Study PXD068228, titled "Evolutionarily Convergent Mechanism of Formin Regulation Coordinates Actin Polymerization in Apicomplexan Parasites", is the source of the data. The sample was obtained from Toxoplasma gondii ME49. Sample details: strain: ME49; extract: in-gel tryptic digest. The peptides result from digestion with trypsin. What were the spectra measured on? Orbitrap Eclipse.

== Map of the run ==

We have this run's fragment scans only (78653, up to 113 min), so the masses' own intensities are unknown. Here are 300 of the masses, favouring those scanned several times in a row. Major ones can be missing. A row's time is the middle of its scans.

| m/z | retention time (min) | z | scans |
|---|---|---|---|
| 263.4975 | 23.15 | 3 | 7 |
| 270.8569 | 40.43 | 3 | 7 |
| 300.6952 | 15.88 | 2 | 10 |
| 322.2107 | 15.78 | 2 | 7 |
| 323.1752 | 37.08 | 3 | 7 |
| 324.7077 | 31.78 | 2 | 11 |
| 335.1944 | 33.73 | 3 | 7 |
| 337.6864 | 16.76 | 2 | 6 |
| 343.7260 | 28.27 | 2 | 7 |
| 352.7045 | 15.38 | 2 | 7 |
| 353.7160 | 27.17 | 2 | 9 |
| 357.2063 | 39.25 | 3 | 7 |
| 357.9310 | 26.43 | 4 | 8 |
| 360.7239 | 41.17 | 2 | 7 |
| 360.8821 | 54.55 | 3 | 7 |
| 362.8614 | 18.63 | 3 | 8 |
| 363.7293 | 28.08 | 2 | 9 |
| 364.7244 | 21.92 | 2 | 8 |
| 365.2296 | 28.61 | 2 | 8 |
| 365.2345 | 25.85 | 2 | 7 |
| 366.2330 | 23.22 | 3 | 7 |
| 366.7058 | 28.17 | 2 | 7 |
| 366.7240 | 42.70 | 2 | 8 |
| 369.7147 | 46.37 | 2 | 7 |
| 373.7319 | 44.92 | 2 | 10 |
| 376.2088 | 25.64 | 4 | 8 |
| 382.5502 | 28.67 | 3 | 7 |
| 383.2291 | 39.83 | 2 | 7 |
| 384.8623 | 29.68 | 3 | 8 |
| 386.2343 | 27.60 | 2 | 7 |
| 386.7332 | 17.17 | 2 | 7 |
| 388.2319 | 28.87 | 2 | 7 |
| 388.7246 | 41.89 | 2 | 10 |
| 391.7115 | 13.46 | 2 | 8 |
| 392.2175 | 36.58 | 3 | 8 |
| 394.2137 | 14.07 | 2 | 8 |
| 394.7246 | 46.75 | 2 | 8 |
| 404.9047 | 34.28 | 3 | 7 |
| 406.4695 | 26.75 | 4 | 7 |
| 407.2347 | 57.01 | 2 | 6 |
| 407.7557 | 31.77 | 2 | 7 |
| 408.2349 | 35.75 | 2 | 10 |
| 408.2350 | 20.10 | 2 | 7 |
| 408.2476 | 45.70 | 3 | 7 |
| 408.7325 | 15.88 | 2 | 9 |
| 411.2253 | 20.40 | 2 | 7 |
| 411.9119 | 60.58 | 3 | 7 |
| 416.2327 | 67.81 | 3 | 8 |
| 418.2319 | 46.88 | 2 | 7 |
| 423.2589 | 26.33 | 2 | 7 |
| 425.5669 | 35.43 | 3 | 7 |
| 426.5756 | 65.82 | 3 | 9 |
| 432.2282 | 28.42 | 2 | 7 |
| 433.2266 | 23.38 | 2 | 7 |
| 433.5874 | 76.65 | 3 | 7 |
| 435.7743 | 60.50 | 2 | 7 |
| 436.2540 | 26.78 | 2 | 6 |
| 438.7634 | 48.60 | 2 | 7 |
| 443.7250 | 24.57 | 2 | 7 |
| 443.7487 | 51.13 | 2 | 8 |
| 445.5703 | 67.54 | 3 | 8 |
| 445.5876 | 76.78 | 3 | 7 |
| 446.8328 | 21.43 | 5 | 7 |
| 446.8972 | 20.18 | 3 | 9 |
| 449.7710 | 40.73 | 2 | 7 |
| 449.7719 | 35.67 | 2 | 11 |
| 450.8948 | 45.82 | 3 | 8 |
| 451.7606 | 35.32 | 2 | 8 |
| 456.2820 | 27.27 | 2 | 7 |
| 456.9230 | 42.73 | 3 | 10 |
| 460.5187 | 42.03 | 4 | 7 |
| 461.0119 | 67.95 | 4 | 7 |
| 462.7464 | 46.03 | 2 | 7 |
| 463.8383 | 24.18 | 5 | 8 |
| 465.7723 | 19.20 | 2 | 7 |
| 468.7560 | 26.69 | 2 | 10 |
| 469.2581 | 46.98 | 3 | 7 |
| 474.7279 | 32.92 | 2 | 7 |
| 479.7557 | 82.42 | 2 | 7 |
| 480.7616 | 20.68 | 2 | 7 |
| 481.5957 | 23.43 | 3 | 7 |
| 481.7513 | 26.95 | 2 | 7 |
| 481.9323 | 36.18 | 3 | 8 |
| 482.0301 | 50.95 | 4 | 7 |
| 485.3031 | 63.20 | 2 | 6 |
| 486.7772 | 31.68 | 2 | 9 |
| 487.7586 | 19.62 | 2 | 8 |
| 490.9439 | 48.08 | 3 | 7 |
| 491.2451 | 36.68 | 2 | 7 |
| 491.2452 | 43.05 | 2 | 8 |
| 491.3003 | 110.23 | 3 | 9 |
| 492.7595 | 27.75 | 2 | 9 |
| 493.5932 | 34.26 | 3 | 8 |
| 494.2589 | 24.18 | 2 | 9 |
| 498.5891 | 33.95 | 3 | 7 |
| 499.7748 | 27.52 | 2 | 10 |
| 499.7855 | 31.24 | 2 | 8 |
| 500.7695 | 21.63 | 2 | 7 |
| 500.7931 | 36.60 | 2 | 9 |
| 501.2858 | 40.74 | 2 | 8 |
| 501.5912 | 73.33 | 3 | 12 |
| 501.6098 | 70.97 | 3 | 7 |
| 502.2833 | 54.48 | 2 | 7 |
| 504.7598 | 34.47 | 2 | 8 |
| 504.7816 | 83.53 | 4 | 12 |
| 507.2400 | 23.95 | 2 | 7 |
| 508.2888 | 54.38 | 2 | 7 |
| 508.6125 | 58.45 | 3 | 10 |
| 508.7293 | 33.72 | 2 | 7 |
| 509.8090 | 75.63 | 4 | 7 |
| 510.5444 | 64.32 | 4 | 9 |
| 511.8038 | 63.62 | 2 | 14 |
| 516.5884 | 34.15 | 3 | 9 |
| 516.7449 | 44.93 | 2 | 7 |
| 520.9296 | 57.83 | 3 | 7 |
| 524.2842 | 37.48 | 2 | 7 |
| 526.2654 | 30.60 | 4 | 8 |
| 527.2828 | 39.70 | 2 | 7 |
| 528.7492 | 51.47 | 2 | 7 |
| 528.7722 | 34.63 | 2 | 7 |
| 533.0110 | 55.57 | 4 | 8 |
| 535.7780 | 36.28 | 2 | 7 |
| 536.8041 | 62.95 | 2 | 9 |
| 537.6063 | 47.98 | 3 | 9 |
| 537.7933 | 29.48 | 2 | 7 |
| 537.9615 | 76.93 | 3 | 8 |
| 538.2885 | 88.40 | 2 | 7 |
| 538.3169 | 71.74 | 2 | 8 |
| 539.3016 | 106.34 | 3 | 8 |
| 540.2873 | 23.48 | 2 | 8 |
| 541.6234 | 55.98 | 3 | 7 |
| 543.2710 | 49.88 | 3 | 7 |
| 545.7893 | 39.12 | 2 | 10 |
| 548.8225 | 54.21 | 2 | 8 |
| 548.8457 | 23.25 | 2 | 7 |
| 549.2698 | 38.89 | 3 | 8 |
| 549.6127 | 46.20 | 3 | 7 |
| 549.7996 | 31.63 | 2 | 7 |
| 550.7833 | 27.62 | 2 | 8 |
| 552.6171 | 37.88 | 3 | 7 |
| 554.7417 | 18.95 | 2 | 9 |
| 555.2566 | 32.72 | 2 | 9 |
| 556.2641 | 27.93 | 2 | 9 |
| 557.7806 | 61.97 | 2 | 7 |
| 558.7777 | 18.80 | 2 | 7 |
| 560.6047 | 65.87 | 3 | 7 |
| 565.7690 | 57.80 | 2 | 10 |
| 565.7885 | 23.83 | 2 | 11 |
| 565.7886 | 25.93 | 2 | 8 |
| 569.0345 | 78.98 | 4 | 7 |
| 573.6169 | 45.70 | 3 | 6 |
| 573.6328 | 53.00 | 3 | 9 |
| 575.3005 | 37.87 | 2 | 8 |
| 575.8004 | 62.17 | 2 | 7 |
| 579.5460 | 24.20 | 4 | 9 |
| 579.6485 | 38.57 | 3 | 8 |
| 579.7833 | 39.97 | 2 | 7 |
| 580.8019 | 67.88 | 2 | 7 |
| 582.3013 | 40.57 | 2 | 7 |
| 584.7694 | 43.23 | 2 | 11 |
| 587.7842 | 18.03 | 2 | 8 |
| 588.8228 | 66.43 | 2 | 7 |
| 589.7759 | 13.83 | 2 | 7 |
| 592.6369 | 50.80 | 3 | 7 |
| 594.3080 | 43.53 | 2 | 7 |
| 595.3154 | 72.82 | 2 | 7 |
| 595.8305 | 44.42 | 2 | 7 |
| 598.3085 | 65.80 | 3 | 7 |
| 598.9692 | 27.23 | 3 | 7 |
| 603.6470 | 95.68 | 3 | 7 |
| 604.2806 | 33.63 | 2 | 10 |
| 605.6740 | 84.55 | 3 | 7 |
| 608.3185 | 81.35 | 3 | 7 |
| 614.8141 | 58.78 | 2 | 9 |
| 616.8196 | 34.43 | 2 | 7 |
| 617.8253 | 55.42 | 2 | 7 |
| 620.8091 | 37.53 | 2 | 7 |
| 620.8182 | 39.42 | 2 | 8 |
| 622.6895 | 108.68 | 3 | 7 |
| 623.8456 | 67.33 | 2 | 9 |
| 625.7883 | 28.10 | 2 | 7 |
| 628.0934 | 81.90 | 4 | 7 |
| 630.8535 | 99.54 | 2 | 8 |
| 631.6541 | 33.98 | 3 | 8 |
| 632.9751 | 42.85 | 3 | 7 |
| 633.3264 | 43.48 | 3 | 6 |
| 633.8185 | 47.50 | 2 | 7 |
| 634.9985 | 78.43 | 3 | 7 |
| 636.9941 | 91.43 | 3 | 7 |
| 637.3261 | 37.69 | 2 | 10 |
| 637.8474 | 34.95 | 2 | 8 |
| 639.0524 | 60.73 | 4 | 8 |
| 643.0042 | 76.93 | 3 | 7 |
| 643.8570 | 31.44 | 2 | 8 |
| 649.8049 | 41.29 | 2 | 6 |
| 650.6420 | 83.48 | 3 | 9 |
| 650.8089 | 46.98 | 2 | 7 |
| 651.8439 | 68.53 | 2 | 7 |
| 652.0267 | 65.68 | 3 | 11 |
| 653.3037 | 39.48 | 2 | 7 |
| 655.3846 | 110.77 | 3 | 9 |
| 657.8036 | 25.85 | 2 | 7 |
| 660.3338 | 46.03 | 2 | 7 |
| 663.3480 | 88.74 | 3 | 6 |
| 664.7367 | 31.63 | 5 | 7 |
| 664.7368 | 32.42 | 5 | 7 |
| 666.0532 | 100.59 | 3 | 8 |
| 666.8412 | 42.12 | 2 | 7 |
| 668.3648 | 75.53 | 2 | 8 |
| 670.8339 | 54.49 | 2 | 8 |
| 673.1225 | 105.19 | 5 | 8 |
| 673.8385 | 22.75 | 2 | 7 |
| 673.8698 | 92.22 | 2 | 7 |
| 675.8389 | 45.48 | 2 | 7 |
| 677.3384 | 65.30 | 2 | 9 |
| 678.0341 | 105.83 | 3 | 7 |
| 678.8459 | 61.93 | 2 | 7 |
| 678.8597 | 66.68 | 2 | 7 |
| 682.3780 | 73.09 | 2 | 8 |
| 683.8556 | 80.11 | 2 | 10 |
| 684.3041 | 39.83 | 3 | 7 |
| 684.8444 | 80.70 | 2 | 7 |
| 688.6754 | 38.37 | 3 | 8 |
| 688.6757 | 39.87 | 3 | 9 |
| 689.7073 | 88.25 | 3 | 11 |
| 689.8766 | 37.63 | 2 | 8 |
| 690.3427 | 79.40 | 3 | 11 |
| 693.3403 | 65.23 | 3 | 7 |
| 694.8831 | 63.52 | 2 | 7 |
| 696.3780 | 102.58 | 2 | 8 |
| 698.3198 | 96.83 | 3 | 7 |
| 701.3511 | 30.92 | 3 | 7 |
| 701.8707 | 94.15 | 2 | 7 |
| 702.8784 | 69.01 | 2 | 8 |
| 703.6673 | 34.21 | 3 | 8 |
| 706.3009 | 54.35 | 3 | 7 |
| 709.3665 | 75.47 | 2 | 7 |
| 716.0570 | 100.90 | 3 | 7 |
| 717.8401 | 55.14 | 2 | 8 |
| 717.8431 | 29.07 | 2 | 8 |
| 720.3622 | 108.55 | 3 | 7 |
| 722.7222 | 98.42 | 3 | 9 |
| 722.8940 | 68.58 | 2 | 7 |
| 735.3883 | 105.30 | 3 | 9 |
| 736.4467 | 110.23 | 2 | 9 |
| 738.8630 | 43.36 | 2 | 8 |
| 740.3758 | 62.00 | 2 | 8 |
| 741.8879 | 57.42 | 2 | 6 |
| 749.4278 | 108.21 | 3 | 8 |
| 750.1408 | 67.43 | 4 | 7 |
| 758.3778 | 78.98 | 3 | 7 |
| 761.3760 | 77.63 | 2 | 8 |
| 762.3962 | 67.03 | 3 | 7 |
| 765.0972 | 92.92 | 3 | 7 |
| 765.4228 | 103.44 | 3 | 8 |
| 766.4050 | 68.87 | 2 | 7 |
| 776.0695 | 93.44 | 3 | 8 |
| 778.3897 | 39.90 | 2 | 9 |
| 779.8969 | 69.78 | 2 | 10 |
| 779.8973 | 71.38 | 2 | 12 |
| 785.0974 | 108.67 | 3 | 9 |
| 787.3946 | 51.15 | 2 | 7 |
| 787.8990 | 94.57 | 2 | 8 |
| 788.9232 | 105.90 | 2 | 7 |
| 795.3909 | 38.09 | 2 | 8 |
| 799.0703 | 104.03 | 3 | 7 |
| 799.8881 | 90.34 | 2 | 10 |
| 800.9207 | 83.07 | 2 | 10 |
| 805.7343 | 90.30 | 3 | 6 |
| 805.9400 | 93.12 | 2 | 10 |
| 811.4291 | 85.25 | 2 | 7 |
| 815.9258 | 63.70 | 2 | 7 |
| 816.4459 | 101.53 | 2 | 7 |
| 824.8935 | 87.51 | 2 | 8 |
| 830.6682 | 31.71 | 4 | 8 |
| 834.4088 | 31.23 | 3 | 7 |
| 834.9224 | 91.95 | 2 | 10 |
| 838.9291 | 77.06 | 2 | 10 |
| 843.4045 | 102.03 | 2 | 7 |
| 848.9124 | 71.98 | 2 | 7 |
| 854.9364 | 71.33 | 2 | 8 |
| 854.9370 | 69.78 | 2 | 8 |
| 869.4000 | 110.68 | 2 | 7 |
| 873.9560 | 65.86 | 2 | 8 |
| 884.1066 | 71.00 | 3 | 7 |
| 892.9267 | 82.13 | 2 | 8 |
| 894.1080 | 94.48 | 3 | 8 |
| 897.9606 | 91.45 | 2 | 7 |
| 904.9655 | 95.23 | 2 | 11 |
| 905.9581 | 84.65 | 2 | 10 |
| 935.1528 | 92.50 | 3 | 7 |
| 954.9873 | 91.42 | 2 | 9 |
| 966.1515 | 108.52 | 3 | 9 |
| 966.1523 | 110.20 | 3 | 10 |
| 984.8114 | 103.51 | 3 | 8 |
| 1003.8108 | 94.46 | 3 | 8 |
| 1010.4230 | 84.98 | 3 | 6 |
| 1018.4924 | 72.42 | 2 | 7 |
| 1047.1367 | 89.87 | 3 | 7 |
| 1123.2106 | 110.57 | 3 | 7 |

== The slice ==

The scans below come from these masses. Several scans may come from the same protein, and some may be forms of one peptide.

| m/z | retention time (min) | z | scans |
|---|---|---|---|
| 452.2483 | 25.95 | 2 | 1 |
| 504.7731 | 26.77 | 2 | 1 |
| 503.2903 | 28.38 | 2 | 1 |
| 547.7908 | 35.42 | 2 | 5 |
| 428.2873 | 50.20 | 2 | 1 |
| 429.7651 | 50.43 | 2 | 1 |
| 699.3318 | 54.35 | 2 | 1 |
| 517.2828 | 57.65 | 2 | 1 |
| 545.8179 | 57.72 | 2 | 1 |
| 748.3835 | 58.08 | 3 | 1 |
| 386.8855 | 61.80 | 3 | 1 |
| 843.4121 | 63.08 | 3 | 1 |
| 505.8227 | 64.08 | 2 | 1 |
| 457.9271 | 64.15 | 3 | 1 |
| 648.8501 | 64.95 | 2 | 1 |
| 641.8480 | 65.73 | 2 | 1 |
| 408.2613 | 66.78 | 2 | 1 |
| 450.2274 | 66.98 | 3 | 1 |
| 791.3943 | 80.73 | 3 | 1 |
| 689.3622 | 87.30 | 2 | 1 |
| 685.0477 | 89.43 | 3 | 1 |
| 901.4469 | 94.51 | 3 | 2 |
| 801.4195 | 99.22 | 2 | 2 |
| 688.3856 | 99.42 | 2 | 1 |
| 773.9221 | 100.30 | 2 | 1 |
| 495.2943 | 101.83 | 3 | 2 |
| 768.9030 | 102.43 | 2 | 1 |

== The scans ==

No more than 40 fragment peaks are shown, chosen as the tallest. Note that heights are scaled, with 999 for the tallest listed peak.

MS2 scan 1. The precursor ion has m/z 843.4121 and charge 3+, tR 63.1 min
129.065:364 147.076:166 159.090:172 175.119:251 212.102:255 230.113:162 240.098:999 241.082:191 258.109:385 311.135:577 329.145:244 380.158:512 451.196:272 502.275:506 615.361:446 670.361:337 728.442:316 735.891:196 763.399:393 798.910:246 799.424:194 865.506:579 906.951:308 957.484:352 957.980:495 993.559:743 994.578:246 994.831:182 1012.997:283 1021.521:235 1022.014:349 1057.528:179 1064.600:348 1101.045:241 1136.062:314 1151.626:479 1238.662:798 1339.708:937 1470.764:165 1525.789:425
Peak identities: 175.12 is y1 +R, 502.28 is y4 +AQQ, 615.36 is y5 +L, 728.44 is y6 +L, 865.51 is y7 +H, 993.56 is y9 +GA, 1064.60 is y10 +A, 1151.63 is y11 +S, 1238.66 is y12 +S, 1339.71 is y13 +T, 670.36 is y13++, 1525.79 is y14 +W, 763.40 is y14++, 798.91 is y15++ +A, 906.95 is y17++ +ES, 957.48 is y18++ +T, 1021.52 is y19++ +Q, 1136.06 is y22++ +ASA, 258.11 is b2 +EQ, 329.15 is b3 +A, 1013.00 is y19-NH3++, 240.10 is b2-H2O, 241.08 is b2-NH3, 311.14 is b3-H2O, 230.11 is a2, 129.07 is internal AG, 159.09 is immonium W, 957.98 is y18++ M+1, 1022.01 is y19++ M+1
Suggested sequence: EQASAQTESAWTSSAGAHLLAQQR (high)
Source protein: Uncharacterized protein (TGME49_235160, S8G550)

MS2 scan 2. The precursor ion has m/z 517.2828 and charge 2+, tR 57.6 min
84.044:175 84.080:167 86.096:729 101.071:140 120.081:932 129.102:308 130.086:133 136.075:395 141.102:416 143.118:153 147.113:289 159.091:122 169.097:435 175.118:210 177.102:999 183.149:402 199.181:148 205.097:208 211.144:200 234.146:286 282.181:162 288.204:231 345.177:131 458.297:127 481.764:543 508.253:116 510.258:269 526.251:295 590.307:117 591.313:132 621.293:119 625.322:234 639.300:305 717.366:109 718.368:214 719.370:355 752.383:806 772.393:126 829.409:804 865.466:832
Peak identities: 147.11 is y1 +K, 234.15 is y2 +S, 510.26 is y4 +FE, 639.30 is y5 +E, 752.38 is y6 +L, 865.47 is y7 +L, 481.76 is y8++ +P, 169.10 is b2 +AP, 282.18 is b3 +L, 129.10 is y1-H2O, 130.09 is y1-NH3, 345.18 is y3-H2O, 621.29 is y5-H2O, 141.10 is a2, 183.15 is internal PL-CO, 211.14 is internal PL, 84.04 is immonium E-H2O, 84.08 is immonium K-NH3, 86.10 is immonium L/I, 120.08 is immonium F
Suggested sequence: APLLEFESK (high)
Source protein: Uncharacterized protein (TGME49_235160, S8G550)

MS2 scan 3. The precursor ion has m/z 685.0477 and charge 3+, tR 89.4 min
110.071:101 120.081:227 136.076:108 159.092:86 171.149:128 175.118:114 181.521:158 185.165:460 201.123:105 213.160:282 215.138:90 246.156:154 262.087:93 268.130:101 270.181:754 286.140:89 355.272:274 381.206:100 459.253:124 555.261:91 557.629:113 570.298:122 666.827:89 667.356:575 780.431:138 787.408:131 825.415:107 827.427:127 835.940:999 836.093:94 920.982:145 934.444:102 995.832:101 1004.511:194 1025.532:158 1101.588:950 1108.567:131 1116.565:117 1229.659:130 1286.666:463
Peak identities: 175.12 is y1 +R, 570.30 is y4 +FFT, 667.36 is y5 +P, 780.43 is y6 +L, 459.25 is y7++ +H, 1004.51 is y8 +S, 1101.59 is y9 +P, 1229.66 is y10 +Q, 1286.67 is y11 +G, 787.41 is y14++ +STV, 835.94 is y15++ +P, 920.98 is y17++ +GL, 213.16 is b2 +LV, 270.18 is b3 +G, 827.43 is y15-NH3++, 185.17 is a2, 201.12 is internal TV, 268.13 is internal PST-H2O, 286.14 is internal PST, 110.07 is immonium H, 120.08 is immonium F
Suggested sequence: LVGLPSTVGQPSHLPFFTR (high)
Source protein: START domain-containing protein (TGRH88_001900, A0A7J6KFG7)

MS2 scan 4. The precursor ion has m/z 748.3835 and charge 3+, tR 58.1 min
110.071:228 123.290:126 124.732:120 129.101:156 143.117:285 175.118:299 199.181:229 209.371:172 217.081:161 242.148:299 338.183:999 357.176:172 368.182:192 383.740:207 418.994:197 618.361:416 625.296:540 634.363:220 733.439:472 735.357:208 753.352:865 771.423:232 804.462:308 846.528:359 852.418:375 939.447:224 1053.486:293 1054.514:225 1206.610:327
Peak identities: 175.12 is y1 +R, 338.18 is y2 +Y, 625.30 is y5 +ATD, 753.35 is y6 +Q, 852.42 is y7 +V, 939.45 is y8 +S, 1053.49 is y9 +N, 634.36 is b6, 733.44 is b7 +V, 846.53 is b8 +L, 199.18 is a2, 217.08 is internal DT, 242.15 is internal LQ, 357.18 is internal LQD, 110.07 is immonium H
Suggested sequence: LLQAHAVLQDTNSVQATDYR (high)
Source protein: Uncharacterized protein (TGME49_235160, S8G550)

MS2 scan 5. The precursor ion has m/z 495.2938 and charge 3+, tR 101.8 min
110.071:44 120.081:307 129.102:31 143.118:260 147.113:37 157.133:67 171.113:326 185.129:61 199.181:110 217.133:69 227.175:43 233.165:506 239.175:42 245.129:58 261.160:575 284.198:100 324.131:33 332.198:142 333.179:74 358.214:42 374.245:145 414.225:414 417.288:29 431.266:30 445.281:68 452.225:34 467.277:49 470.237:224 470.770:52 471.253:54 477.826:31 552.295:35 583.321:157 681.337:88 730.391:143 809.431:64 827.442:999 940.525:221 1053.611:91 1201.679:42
Peak identities: 147.11 is y1 +K, 333.18 is y3 +GE, 470.24 is y4 +H, 583.32 is y5 +L, 730.39 is y6 +F, 827.44 is y7 +P, 414.23 is y7++, 940.53 is y8 +L, 470.77 is y8++, 1053.61 is y9 +L, 171.11 is b2 +VA, 284.20 is b3 +L, 431.27 is b4 +F, 129.10 is y1-H2O, 452.23 is y4-H2O, 809.43 is y7-H2O, 143.12 is a2, 157.13 is internal AL-CO, 185.13 is internal AL, 199.18 is internal LL-CO, 217.13 is internal PF-CO, 227.18 is internal LL, 233.17 is internal LF-CO, 245.13 is internal PF, 261.16 is internal LF, 324.13 is internal HGE, 332.20 is internal ALF, 358.21 is internal LPF, 374.25 is internal LFL, 445.28 is internal ALFL, 552.30 is internal PFLHG, 681.34 is internal PFLHGE, 110.07 is immonium H, 120.08 is immonium F
Suggested sequence: VALFLLPFLHGEK (high)
Source protein: DEP domain-containing protein (TGME49_277790, S8G1F7)

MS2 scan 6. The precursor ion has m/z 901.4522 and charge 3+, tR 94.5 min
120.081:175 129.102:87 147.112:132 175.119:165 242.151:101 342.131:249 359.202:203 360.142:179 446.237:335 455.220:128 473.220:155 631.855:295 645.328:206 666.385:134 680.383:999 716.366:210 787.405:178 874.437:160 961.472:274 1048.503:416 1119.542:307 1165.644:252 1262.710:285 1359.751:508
Peak identities: 175.12 is y1 +R, 359.20 is y3 +PS, 446.24 is y4 +S, 645.33 is y6 +QA, 716.37 is y7 +A, 787.41 is y8 +A, 874.44 is y9 +S, 961.47 is y10 +S, 1048.50 is y11 +S, 1119.54 is y12 +A, 360.14 is b3 +ETE, 473.22 is b4 +L, 342.13 is b3-H2O, 455.22 is b4-H2O
Suggested sequence: ETELPSPASILSSSALASSSAAQASPSR (fairly high)
Source protein: DEP domain-containing protein (TGME49_277790, S8G1F7)

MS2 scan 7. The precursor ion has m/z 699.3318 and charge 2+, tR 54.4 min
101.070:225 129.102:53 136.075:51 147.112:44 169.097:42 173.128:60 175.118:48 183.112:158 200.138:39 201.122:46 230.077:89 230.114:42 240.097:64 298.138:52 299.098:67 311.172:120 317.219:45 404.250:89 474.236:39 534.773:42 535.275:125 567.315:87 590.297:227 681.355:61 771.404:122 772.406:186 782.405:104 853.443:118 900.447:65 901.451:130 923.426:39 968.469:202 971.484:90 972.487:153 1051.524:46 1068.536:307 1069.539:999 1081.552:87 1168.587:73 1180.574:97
Peak identities: 175.12 is y1 +R, 681.36 is y5, 782.41 is y6 +T, 853.44 is y7 +A, 968.47 is y8 +D, 1081.55 is y9 +L, 1168.59 is y10 +S, 230.08 is b2 +ND, 299.10 is b3-H2O, 136.08 is immonium Y
Suggested sequence: NDSLDATLYETR (high)
Source protein: START domain-containing protein (TGRH88_001900, A0A7J6KFG7)
Apparently also in the isolation window: VTQPAEGFYSGIK/2 at m/z 698.86, with 147.11 is y1, 201.12 is b2, 317.22 is y3, 404.25 is y4, 567.32 is y5, 771.40 is y7, 900.45 is y8, 971.48 is y9, 1068.54 is y10

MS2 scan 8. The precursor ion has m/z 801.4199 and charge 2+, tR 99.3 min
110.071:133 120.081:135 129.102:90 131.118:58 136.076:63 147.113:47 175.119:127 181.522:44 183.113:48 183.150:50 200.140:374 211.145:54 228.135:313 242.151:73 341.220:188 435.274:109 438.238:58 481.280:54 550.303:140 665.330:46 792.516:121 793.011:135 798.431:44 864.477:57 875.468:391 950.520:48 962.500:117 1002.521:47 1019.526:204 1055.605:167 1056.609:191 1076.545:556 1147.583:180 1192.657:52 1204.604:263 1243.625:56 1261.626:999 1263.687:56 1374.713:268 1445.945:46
Peak identities: 175.12 is y1 +R, 435.27 is y3 +FL, 550.30 is y4 +D, 665.33 is y5 +D, 875.47 is y7 +PL, 962.50 is y8 +S, 1019.53 is y9 +G, 1076.55 is y10 +G, 1147.58 is y11 +A, 1204.60 is y12 +G, 1261.63 is y13 +G, 1374.71 is y14 +L, 228.14 is b2 +NL, 341.22 is b3 +L, 1243.63 is y13-H2O, 438.24 is b5-NH3, 200.14 is a2, 183.15 is internal PL-CO, 211.15 is internal PL, 120.08 is immonium F
Suggested sequence: NLLGGAGGSPLDDFLR (high)
Source protein: Uncharacterized protein (TGME49_235160, S8G550)

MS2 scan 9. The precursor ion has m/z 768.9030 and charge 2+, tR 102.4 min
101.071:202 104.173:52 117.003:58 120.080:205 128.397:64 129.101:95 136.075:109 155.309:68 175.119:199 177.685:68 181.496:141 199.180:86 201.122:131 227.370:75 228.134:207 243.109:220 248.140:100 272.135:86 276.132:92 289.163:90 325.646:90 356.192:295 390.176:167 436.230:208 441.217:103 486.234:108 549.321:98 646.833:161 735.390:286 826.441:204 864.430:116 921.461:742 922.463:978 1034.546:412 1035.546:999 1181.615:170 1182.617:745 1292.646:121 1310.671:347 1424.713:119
Peak identities: 175.12 is y1 +R, 289.16 is y2 +N, 436.23 is y3 +F, 549.32 is y4 +L, 735.39 is y5 +W, 864.43 is y6 +E, 921.46 is y7 +G, 1034.55 is y8 +L, 1181.62 is y9 +F, 228.13 is b2 +IN, 356.19 is b3 +Q, 272.14 is y2-NH3, 1292.65 is y10-NH3, 646.83 is y10-NH3++, 486.23 is b4-NH3, 390.18 is internal NQF, 101.07 is immonium Q, 120.08 is immonium F
Suggested sequence: INQFLGEWLFNR (high)
Source protein: START domain-containing protein (TGRH88_001900, A0A7J6KFG7)

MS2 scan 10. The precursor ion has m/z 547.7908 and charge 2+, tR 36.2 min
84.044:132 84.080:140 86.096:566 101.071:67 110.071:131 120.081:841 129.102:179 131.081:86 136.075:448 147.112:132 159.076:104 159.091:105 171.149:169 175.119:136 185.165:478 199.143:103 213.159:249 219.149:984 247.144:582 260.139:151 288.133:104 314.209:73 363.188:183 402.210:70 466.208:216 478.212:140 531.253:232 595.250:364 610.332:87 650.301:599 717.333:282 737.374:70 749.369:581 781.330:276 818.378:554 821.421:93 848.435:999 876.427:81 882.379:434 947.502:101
Peak identities: 147.11 is y1 +K, 363.19 is y3 +SE, 478.21 is y4 +D, 650.30 is y6 +TA, 749.37 is y7 +V, 848.44 is y8 +V, 947.50 is y9 +V, 247.14 is b2 +FV, 129.10 is y1-H2O, 219.15 is a2, 171.15 is internal VV-CO, 199.14 is internal VV, 84.04 is immonium E-H2O, 84.08 is immonium K-NH3, 120.08 is immonium F
Suggested sequence: FVVVTADSEK (high)
Source protein: START domain-containing protein (TGRH88_001900, A0A7J6KFG7)

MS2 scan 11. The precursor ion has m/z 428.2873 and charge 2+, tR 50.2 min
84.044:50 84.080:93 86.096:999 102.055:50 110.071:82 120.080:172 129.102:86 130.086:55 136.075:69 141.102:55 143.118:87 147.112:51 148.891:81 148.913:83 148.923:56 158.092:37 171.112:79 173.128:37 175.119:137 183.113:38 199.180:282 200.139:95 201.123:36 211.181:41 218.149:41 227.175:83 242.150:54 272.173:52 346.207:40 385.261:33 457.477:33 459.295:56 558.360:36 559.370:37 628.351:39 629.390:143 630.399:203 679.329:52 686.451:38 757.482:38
Peak identities: 147.11 is y1 +K, 218.15 is y2 +A, 346.21 is y3 +Q, 459.30 is y4 +L, 558.36 is y5 +V, 629.39 is y6 +A, 227.18 is b2 +LL, 129.10 is y1-H2O, 130.09 is y1-NH3, 200.14 is y2-H2O, 201.12 is y2-NH3, 199.18 is a2, 143.12 is internal AV-CO, 171.11 is internal AV, 242.15 is internal LQ, 84.04 is immonium Q-NH3, 84.08 is immonium K-NH3, 86.10 is immonium L/I
Suggested sequence: LLAVLQAK (high)
Source protein: START domain-containing protein (TGRH88_001900, A0A7J6KFG7)

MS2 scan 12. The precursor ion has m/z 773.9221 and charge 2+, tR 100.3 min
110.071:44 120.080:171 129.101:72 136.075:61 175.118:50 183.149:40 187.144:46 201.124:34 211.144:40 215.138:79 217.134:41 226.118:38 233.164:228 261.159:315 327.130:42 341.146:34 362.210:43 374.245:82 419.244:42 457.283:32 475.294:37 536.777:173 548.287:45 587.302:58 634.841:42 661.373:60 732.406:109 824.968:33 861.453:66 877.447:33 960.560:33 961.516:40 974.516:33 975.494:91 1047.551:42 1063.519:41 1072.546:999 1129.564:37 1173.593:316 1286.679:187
Peak identities: 175.12 is y1 +R, 419.24 is y3 +LM, 548.29 is y4 +E, 661.37 is y5 +I, 732.41 is y6 +A, 861.45 is y7 +E, 975.49 is y8 +N, 1072.55 is y9 +P, 536.78 is y9++, 1173.59 is y10 +T, 587.30 is y10++, 1286.68 is y11 +L, 261.16 is b2 +LF, 374.25 is b3 +L, 475.29 is b4 +T, 634.84 is y11-H2O++, 457.28 is b4-H2O, 233.16 is a2, 187.14 is internal LT-CO, 215.14 is internal LT, 341.15 is internal PNE, 362.21 is internal FLT, 120.08 is immonium F
Suggested sequence: LFLTPNEAIELMR (high)
Source protein: START domain-containing protein (TGRH88_001900, A0A7J6KFG7)

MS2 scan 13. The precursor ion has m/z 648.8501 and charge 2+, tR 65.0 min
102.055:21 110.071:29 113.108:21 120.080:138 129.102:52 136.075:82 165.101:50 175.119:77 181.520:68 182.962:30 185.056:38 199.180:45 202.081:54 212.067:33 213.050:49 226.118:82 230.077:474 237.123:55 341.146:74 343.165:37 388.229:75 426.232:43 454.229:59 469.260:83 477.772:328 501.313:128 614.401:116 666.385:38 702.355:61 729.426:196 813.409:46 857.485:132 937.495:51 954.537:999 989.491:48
Peak identities: 175.12 is y1 +R, 388.23 is y3 +VN, 501.31 is y4 +I, 614.40 is y5 +I, 729.43 is y6 +D, 857.49 is y7 +Q, 954.54 is y8 +P, 477.77 is y8++, 230.08 is b2 +DN, 343.17 is b3 +L, 469.26 is y8-NH3++, 212.07 is b2-H2O, 213.05 is b2-NH3, 202.08 is a2, 226.12 is internal PQ, 341.15 is internal PQD, 454.23 is internal LPQD, 666.39 is internal PQDIIV
Suggested sequence: DNLPQDIIVNR (high)
Source protein: START domain-containing protein (TGRH88_001900, A0A7J6KFG7)

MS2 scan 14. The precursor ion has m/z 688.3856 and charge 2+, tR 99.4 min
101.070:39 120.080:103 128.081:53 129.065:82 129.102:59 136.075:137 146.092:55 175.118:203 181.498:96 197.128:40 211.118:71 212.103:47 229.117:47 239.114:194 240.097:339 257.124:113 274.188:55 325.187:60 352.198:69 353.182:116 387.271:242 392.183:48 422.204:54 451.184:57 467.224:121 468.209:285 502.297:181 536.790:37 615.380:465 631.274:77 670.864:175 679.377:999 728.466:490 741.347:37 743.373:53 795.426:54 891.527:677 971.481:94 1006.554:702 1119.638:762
Peak identities: 175.12 is y1 +R, 274.19 is y2 +V, 387.27 is y3 +L, 502.30 is y4 +D, 615.38 is y5 +L, 728.47 is y6 +L, 891.53 is y7 +Y, 1006.55 is y8 +D, 1119.64 is y9 +L, 257.12 is b2 +QQ, 239.11 is b2-H2O, 240.10 is b2-NH3, 352.20 is b3-H2O, 353.18 is b3-NH3, 467.22 is b4-H2O, 468.21 is b4-NH3, 631.27 is b5-NH3, 743.37 is b6-H2O, 971.48 is b8-H2O, 101.07 is a1, 679.38 is p-H2O++, 229.12 is internal LD, 392.18 is internal LDY, 136.08 is immonium Y
Suggested sequence: QQLDYLLDLVR (high)
Source protein: START domain-containing protein (TGRH88_001900, A0A7J6KFG7)

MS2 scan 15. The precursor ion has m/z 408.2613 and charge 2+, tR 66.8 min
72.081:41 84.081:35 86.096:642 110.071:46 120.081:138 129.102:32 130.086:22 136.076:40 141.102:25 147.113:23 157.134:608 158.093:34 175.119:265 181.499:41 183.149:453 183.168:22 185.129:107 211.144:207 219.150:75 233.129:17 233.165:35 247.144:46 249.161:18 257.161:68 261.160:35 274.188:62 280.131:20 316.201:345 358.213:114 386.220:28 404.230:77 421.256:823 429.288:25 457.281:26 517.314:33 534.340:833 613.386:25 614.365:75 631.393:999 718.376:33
Peak identities: 175.12 is y1 +R, 274.19 is y2 +V, 421.26 is y3 +F, 534.34 is y4 +L, 631.39 is y5 +P, 316.20 is y5++, 185.13 is b2 +AL, 158.09 is y1-NH3, 257.16 is y2-NH3, 404.23 is y3-NH3, 517.31 is y4-NH3, 614.37 is y5-NH3, 157.13 is a2, 183.15 is internal LP-CO, 211.14 is internal LP, 219.15 is internal FV-CO, 233.17 is internal LF-CO, 247.14 is internal FV, 261.16 is internal LF, 358.21 is internal PLF, 457.28 is internal PLFV, 72.08 is immonium V, 86.10 is immonium L/I, 120.08 is immonium F
Suggested sequence: ALPLFVR (high)
Source protein: Uncharacterized protein (TGME49_235160, S8G550)

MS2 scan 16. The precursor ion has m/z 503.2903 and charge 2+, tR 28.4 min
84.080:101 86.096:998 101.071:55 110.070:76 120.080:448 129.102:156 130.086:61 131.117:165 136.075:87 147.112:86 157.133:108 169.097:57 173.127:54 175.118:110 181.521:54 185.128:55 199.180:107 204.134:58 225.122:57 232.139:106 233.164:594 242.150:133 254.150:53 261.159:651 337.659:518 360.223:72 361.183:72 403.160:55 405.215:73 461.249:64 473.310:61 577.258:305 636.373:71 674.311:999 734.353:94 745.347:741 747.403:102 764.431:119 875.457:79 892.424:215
Peak identities: 147.11 is y1 +K, 261.16 is y2 +N, 360.22 is y3 +V, 473.31 is y4 +L, 636.37 is y5 +Y, 764.43 is y6 +Q, 242.15 is b2 +LQ, 129.10 is y1-H2O, 130.09 is y1-NH3, 747.40 is y6-NH3, 875.46 is y7-NH3, 225.12 is b2-NH3, 405.22 is internal QYL, 84.08 is immonium K-NH3, 86.10 is immonium L/I, 101.07 is immonium Q, 136.08 is immonium Y
Suggested sequence: LQQYLVNK (high)
Source protein: START domain-containing protein (TGRH88_001900, A0A7J6KFG7)
Apparently also in the isolation window: LFAPSEEGR/2 at m/z 503.26, with 175.12 is y1, 232.14 is y2, 361.18 is y3, 577.26 is y5, 674.31 is y6, 745.35 is y7

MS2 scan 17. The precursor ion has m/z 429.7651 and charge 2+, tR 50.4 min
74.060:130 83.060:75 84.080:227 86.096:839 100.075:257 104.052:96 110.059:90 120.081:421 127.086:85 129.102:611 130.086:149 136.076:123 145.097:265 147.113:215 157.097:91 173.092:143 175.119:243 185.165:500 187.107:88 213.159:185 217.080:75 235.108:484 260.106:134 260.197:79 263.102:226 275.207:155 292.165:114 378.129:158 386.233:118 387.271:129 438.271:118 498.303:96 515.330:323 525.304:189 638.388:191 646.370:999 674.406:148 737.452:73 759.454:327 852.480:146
Peak identities: 175.12 is y1 +R, 387.27 is y3 +VL, 515.33 is y4 +Q, 646.37 is y5 +M, 759.45 is y6 +L, 213.16 is b2 +VL, 498.30 is y4-NH3, 185.17 is a2, 260.11 is internal MQ, 86.10 is immonium L/I, 104.05 is immonium M
Suggested sequence: VLMQVLR (high)
Source protein: Uncharacterized protein (TGME49_235160, S8G550)

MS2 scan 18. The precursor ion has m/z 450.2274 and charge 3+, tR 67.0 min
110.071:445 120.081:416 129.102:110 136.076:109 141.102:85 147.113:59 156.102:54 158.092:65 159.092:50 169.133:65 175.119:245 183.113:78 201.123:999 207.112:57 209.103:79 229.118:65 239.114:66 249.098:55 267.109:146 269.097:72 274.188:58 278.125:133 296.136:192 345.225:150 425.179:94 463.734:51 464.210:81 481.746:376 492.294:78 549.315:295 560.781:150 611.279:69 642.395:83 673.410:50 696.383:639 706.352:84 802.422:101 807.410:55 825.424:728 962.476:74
Peak identities: 175.12 is y1 +R, 274.19 is y2 +V, 345.23 is y3 +A, 492.29 is y4 +F, 549.32 is y5 +G, 696.38 is y6 +F, 825.42 is y7 +E, 481.75 is y8++ +H, 560.78 is y10++ +SA, 229.12 is b2 +DL, 158.09 is y1-NH3, 807.41 is y7-H2O, 201.12 is a2, 209.10 is internal AH, 239.11 is internal HE-CO, 249.10 is internal HE-H2O, 267.11 is internal HE, 278.13 is internal SAH-H2O, 296.14 is internal SAH, 425.18 is internal SAHE, 110.07 is immonium H, 120.08 is immonium F
Suggested sequence: DLSAHEFGFAVR (high)
Source protein: START domain-containing protein (TGRH88_001900, A0A7J6KFG7)

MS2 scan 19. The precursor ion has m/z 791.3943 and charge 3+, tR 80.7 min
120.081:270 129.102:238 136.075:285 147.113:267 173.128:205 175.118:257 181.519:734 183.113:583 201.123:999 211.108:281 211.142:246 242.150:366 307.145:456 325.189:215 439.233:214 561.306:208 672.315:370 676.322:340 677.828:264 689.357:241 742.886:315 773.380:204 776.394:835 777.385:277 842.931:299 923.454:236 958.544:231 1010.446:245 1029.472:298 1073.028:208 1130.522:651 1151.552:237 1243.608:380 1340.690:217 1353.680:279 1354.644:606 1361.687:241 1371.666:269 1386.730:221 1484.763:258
Peak identities: 147.11 is y1 +K, 307.15 is y2 +C(cam), 672.32 is y5 +HID, 1029.47 is y8 +TQQ, 1130.52 is y9 +T, 1243.61 is y10 +L, 1371.67 is y11 +Q, 1484.76 is y12 +L, 742.89 is y12++, 842.93 is y14++ +SL, 129.10 is y1-H2O, 1353.68 is y11-H2O, 1354.64 is y11-NH3, 677.83 is y11-NH3++, 211.11 is b2-H2O, 201.12 is a2, 242.15 is internal LQ
Suggested sequence: EVGSSDLSLLQLTTQQHIDC(cam)K (fairly high)
Source protein: Uncharacterized protein (TGME49_235160, S8G550)

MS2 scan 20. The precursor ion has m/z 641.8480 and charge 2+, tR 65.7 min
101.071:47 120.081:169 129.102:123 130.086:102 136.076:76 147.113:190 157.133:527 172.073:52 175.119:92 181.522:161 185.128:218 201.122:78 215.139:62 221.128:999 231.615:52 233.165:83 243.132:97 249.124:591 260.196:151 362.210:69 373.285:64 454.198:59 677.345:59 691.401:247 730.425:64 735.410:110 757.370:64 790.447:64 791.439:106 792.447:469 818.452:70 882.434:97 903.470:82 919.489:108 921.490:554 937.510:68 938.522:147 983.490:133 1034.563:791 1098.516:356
Peak identities: 147.11 is y1 +K, 260.20 is y2 +I, 373.29 is y3 +L, 691.40 is y7, 792.45 is y8 +T, 921.49 is y9 +E, 1034.56 is y10 +L, 249.12 is b2 +TF, 362.21 is b3 +L, 129.10 is y1-H2O, 130.09 is y1-NH3, 903.47 is y9-H2O, 221.13 is a2, 201.12 is internal SL, 215.14 is internal LE-CO, 243.13 is internal LE, 120.08 is immonium F
Suggested sequence: TFLETGSSSLIK (high)
Source protein: Uncharacterized protein (TGME49_235160, S8G550)

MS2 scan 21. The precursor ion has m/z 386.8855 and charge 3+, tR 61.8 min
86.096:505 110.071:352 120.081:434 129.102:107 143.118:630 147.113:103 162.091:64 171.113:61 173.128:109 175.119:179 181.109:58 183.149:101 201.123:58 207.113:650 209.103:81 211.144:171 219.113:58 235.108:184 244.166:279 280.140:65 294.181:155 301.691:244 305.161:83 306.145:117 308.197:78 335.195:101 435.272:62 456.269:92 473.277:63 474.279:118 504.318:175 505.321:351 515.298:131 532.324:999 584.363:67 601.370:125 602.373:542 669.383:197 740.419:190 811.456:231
Peak identities: 175.12 is y1 +R, 435.27 is y3 +LF, 532.32 is y4 +P, 669.38 is y5 +H, 335.20 is y5++, 740.42 is y6 +A, 811.46 is y7 +A, 201.12 is b2 +LS, 305.16 is y2-NH3, 515.30 is y4-NH3, 173.13 is a2, 181.11 is internal AH-CO, 183.15 is internal PL-CO, 207.11 is internal SF-CO, 209.10 is internal AH, 211.14 is internal PL, 219.11 is internal FA, 235.11 is internal SF, 280.14 is internal AAH, 306.15 is internal SFA, 86.10 is immonium L/I, 110.07 is immonium H, 120.08 is immonium F
Suggested sequence: LSFAAHPLFR (high)
Source protein: START domain-containing protein (TGRH88_001900, A0A7J6KFG7)

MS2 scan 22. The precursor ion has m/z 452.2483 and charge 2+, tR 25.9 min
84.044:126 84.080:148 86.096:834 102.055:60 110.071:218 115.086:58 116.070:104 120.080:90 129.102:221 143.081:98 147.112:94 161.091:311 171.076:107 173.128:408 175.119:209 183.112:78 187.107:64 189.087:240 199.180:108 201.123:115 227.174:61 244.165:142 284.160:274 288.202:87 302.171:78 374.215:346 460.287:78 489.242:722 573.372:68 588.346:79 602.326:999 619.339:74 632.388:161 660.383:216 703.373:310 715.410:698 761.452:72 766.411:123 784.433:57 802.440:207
Peak identities: 175.12 is y1 +R, 374.22 is y3 +QA, 489.24 is y4 +D, 602.33 is y5 +I, 715.41 is y6 +L, 802.44 is y7 +S, 189.09 is b2 +TS, 302.17 is b3 +L, 784.43 is y7-H2O, 171.08 is b2-H2O, 284.16 is b3-H2O, 161.09 is a2, 173.13 is internal SL-CO, 183.11 is internal SL-H2O, 199.18 is internal LI-CO, 201.12 is internal SL, 227.17 is internal LI, 84.04 is immonium Q-NH3, 86.10 is immonium L/I
Suggested sequence: TSLIDQAR (high)
Source protein: DEP domain-containing protein (TGME49_277790, S8G1F7)

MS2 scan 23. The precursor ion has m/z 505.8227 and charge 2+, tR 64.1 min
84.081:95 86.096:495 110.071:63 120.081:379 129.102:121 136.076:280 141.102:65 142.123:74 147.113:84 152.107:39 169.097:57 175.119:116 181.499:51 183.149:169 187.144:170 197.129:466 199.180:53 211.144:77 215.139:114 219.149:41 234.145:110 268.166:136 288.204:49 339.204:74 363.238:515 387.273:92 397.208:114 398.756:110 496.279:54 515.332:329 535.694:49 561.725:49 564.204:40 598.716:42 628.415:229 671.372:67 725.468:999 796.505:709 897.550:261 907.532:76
Peak identities: 175.12 is y1 +R, 288.20 is y2 +L, 387.27 is y3 +V, 515.33 is y4 +Q, 628.42 is y5 +I, 725.47 is y6 +P, 363.24 is y6++, 796.51 is y7 +A, 398.76 is y7++, 897.55 is y8 +T, 215.14 is b2 +LT, 197.13 is b2-H2O, 268.17 is b3-H2O, 187.14 is a2, 141.10 is internal AP-CO, 169.10 is internal AP, 183.15 is internal PI-CO, 211.14 is internal PI, 339.20 is internal PIQ, 86.10 is immonium L/I
Suggested sequence: LTAPIQVLR (high)
Source protein: Uncharacterized protein (TGME49_235160, S8G550)

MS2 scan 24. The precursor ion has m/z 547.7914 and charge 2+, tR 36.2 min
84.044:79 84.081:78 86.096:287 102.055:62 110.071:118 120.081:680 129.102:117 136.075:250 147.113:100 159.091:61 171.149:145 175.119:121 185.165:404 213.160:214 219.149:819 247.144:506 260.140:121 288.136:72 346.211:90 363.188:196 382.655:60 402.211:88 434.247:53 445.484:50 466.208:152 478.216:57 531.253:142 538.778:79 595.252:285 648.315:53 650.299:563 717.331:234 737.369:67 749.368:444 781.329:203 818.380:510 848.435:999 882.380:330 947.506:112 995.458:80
Same precursor as scan 10 and at about the same time. Recurring here: scan 10's b2, y1, y3, y4, y6, y7, y8 and y9.
Peak identities: 147.11 is y1 +K, 363.19 is y3 +SE, 478.22 is y4 +D, 650.30 is y6 +TA, 749.37 is y7 +V, 848.44 is y8 +V, 947.51 is y9 +V, 247.14 is b2 +FV, 346.21 is b3 +V, 129.10 is y1-H2O, 219.15 is a2, 84.04 is immonium E-H2O, 84.08 is immonium K-NH3, 102.06 is immonium E, 120.08 is immonium F
Suggested sequence: FVVVTADSEK (high)
Source protein: START domain-containing protein (TGRH88_001900, A0A7J6KFG7)

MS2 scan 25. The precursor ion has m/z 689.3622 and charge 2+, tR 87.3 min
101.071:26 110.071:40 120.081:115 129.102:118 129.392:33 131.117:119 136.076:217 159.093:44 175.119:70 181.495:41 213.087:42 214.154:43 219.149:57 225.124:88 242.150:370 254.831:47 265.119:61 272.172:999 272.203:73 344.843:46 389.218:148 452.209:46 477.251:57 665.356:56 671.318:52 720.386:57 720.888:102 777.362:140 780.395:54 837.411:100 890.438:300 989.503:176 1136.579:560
Peak identities: 175.12 is y1 +R, 272.17 is y2 +P, 777.36 is y6, 890.44 is y7 +L, 989.50 is y8 +V, 1136.58 is y9 +F, 242.15 is b2 +LQ, 389.22 is b3 +F, 225.12 is b2-NH3, 214.15 is a2, 213.09 is internal DP, 101.07 is immonium Q, 120.08 is immonium F
Suggested sequence: LQFVLNEFDPR (high)
Source protein: DEP domain-containing protein (TGME49_277790, S8G1F7)

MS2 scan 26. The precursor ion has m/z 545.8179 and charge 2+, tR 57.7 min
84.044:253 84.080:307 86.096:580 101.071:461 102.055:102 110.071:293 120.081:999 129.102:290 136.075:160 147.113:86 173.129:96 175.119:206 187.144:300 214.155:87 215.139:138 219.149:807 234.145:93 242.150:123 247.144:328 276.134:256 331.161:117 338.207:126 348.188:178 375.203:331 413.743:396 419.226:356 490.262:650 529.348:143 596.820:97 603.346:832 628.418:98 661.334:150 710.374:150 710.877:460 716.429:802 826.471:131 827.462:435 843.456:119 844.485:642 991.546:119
Peak identities: 147.11 is y1 +K, 234.15 is y2 +S, 348.19 is y3 +N, 419.23 is y4 +A, 490.26 is y5 +A, 603.35 is y6 +L, 716.43 is y7 +L, 844.49 is y8 +Q, 247.14 is b2 +VF, 375.20 is b3 +Q, 129.10 is y1-H2O, 331.16 is y3-NH3, 826.47 is y8-H2O, 827.46 is y8-NH3, 413.74 is y8-H2O++, 219.15 is a2, 214.16 is internal QL-CO, 242.15 is internal QL, 276.13 is internal FQ, 84.04 is immonium Q-NH3, 84.08 is immonium K-NH3, 86.10 is immonium L/I, 101.07 is immonium Q, 120.08 is immonium F
Suggested sequence: VFQLLAANSK (high)
Source protein: Uncharacterized protein (TGME49_235160, S8G550)

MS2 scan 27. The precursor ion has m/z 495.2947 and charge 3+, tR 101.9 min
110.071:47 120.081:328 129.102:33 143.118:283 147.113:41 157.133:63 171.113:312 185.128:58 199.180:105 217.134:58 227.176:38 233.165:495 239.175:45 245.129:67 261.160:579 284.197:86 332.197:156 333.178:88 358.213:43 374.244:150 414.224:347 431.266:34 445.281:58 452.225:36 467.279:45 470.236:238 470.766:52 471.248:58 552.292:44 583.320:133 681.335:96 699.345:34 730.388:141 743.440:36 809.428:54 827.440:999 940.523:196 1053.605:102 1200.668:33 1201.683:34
The same precursor as scan 5 and at about the same time. Recurring here: scan 5's y4, y5, y6, y7, y7++, y8, y8++ and y9.
Peak identities: 147.11 is y1 +K, 333.18 is y3 +GE, 470.24 is y4 +H, 583.32 is y5 +L, 730.39 is y6 +F, 827.44 is y7 +P, 414.22 is y7++, 940.52 is y8 +L, 470.77 is y8++, 1053.61 is y9 +L, 1200.67 is y10 +F, 171.11 is b2 +VA, 284.20 is b3 +L, 431.27 is b4 +F, 129.10 is y1-H2O, 452.23 is y4-H2O, 809.43 is y7-H2O, 143.12 is a2, 157.13 is internal AL-CO, 185.13 is internal AL, 199.18 is internal LL-CO, 217.13 is internal PF-CO, 227.18 is internal LL, 233.17 is internal LF-CO, 245.13 is internal PF, 261.16 is internal LF, 332.20 is internal ALF, 358.21 is internal LPF, 374.24 is internal LFL, 445.28 is internal ALFL, 552.29 is internal PFLHG, 681.34 is internal PFLHGE, 110.07 is immonium H, 120.08 is immonium F
Suggested sequence: VALFLLPFLHGEK (high)
Source protein: DEP domain-containing protein (TGME49_277790, S8G1F7)

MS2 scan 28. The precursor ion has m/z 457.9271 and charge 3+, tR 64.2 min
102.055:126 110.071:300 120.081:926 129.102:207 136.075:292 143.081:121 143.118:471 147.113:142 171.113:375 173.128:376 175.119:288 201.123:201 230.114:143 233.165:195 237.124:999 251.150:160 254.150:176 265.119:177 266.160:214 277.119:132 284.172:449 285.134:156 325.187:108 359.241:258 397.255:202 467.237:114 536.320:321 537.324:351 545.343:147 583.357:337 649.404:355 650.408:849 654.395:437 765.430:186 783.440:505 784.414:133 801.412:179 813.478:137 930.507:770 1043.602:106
Peak identities: 147.11 is y1 +K, 284.17 is y2 +H, 397.26 is y3 +L, 583.36 is y5 +SV, 654.40 is y6 +A, 783.44 is y7 +E, 930.51 is y8 +F, 1043.60 is y9 +L, 171.11 is b2 +VA, 129.10 is y1-H2O, 266.16 is y2-H2O, 765.43 is y7-H2O, 143.12 is a2, 143.08 is internal AA, 173.13 is internal SL-CO, 201.12 is internal SL, 230.11 is internal AAS, 251.15 is internal LH, 277.12 is internal FE, 102.06 is immonium E, 110.07 is immonium H, 120.08 is immonium F
Suggested sequence: VAASLFEASVLHK (high)
Source protein: START domain-containing protein (TGRH88_001900, A0A7J6KFG7)

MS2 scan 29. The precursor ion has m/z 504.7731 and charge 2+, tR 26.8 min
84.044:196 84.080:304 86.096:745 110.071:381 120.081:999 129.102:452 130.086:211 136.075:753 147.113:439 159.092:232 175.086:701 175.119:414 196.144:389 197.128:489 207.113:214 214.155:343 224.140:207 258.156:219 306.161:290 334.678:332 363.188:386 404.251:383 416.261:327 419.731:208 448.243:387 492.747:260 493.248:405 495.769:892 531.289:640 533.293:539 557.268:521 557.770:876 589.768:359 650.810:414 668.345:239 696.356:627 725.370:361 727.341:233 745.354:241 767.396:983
Peak identities: 147.11 is y1 +K, 404.25 is y4 +ASV, 533.29 is y5 +E, 696.36 is y6 +Y, 767.40 is y7 +A, 129.10 is y1-H2O, 130.09 is y1-NH3, 224.14 is b2-H2O, 745.35 is b7-H2O, 214.16 is a2, 495.77 is p-H2O++, 84.04 is immonium E-H2O, 84.08 is immonium K-NH3, 86.10 is immonium L/I, 136.08 is immonium Y
Suggested sequence: QLAYEASVK (high)
Source protein: Uncharacterized protein (TGME49_235160, S8G550)

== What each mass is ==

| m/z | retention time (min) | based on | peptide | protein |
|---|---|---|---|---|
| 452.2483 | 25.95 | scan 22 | TSLIDQAR | DEP domain-containing protein (S8G1F7) |
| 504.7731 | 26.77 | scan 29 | QLAYEASVK | Uncharacterized protein (S8G550) |
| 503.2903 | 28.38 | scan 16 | LQQYLVNK | START domain-containing protein (A0A7J6KFG7) |
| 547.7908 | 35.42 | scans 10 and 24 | FVVVTADSEK | START domain-containing protein (A0A7J6KFG7) |
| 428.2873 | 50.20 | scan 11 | LLAVLQAK | START domain-containing protein (A0A7J6KFG7) |
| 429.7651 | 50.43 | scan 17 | VLMQVLR | Uncharacterized protein (S8G550) |
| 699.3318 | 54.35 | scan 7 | NDSLDATLYETR | START domain-containing protein (A0A7J6KFG7) |
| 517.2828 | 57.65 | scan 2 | APLLEFESK | Uncharacterized protein (S8G550) |
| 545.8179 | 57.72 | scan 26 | VFQLLAANSK | Uncharacterized protein (S8G550) |
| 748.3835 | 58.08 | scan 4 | LLQAHAVLQDTNSVQATDYR | Uncharacterized protein (S8G550) |
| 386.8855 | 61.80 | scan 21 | LSFAAHPLFR | START domain-containing protein (A0A7J6KFG7) |
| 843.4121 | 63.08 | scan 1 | EQASAQTESAWTSSAGAHLLAQQR | Uncharacterized protein (S8G550) |
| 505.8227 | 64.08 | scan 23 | LTAPIQVLR | Uncharacterized protein (S8G550) |
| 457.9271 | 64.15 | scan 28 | VAASLFEASVLHK | START domain-containing protein (A0A7J6KFG7) |
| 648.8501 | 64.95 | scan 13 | DNLPQDIIVNR | START domain-containing protein (A0A7J6KFG7) |
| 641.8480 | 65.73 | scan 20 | TFLETGSSSLIK | Uncharacterized protein (S8G550) |
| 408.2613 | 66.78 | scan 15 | ALPLFVR | Uncharacterized protein (S8G550) |
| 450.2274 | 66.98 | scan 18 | DLSAHEFGFAVR | START domain-containing protein (A0A7J6KFG7) |
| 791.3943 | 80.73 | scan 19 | EVGSSDLSLLQLTTQQHIDC(cam)K | Uncharacterized protein (S8G550) |
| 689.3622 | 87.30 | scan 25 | LQFVLNEFDPR | DEP domain-containing protein (S8G1F7) |
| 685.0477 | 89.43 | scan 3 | LVGLPSTVGQPSHLPFFTR | START domain-containing protein (A0A7J6KFG7) |
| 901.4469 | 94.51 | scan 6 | ETELPSPASILSSSALASSSAAQASPSR | DEP domain-containing protein (S8G1F7) |
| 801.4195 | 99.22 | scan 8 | NLLGGAGGSPLDDFLR | Uncharacterized protein (S8G550) |
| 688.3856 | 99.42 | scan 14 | QQLDYLLDLVR | START domain-containing protein (A0A7J6KFG7) |
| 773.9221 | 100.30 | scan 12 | LFLTPNEAIELMR | START domain-containing protein (A0A7J6KFG7) |
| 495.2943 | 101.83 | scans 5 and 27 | VALFLLPFLHGEK | DEP domain-containing protein (S8G1F7) |
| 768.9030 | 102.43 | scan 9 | INQFLGEWLFNR | START domain-containing protein (A0A7J6KFG7) |

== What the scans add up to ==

- Scans 1, 2, 4, 8, 15, 17, 19, 20, 23, 26 and 29: 11 peptides of Uncharacterized protein (TGME49_235160, S8G550). These scans cover residues 107-115, 131-139, 150-169, 262-282, 590-596, 728-743, 777-800, 833-841, 1225-1234, 1298-1304 and 1502-1513 of its 1547 residues.
- Scans 3, 7, 9, 10, 11, 12, 13, 14, 16, 18, 21, 24 and 28: 12 peptides of START domain-containing protein (TGRH88_001900, A0A7J6KFG7). These scans cover residues 13-23, 235-242, 293-302, 342-354, 397-404, 634-643, 1150-1161, 1175-1193, 1220-1232, 1312-1323, 1415-1426 and 1452-1462 of its 1752 residues.
- Scans 5, 6, 22, 25 and 27: 4 peptides of DEP domain-containing protein (TGME49_277790, S8G1F7). These scans cover residues 734-741, 847-857, 927-939 and 980-1007 of its 1425 residues.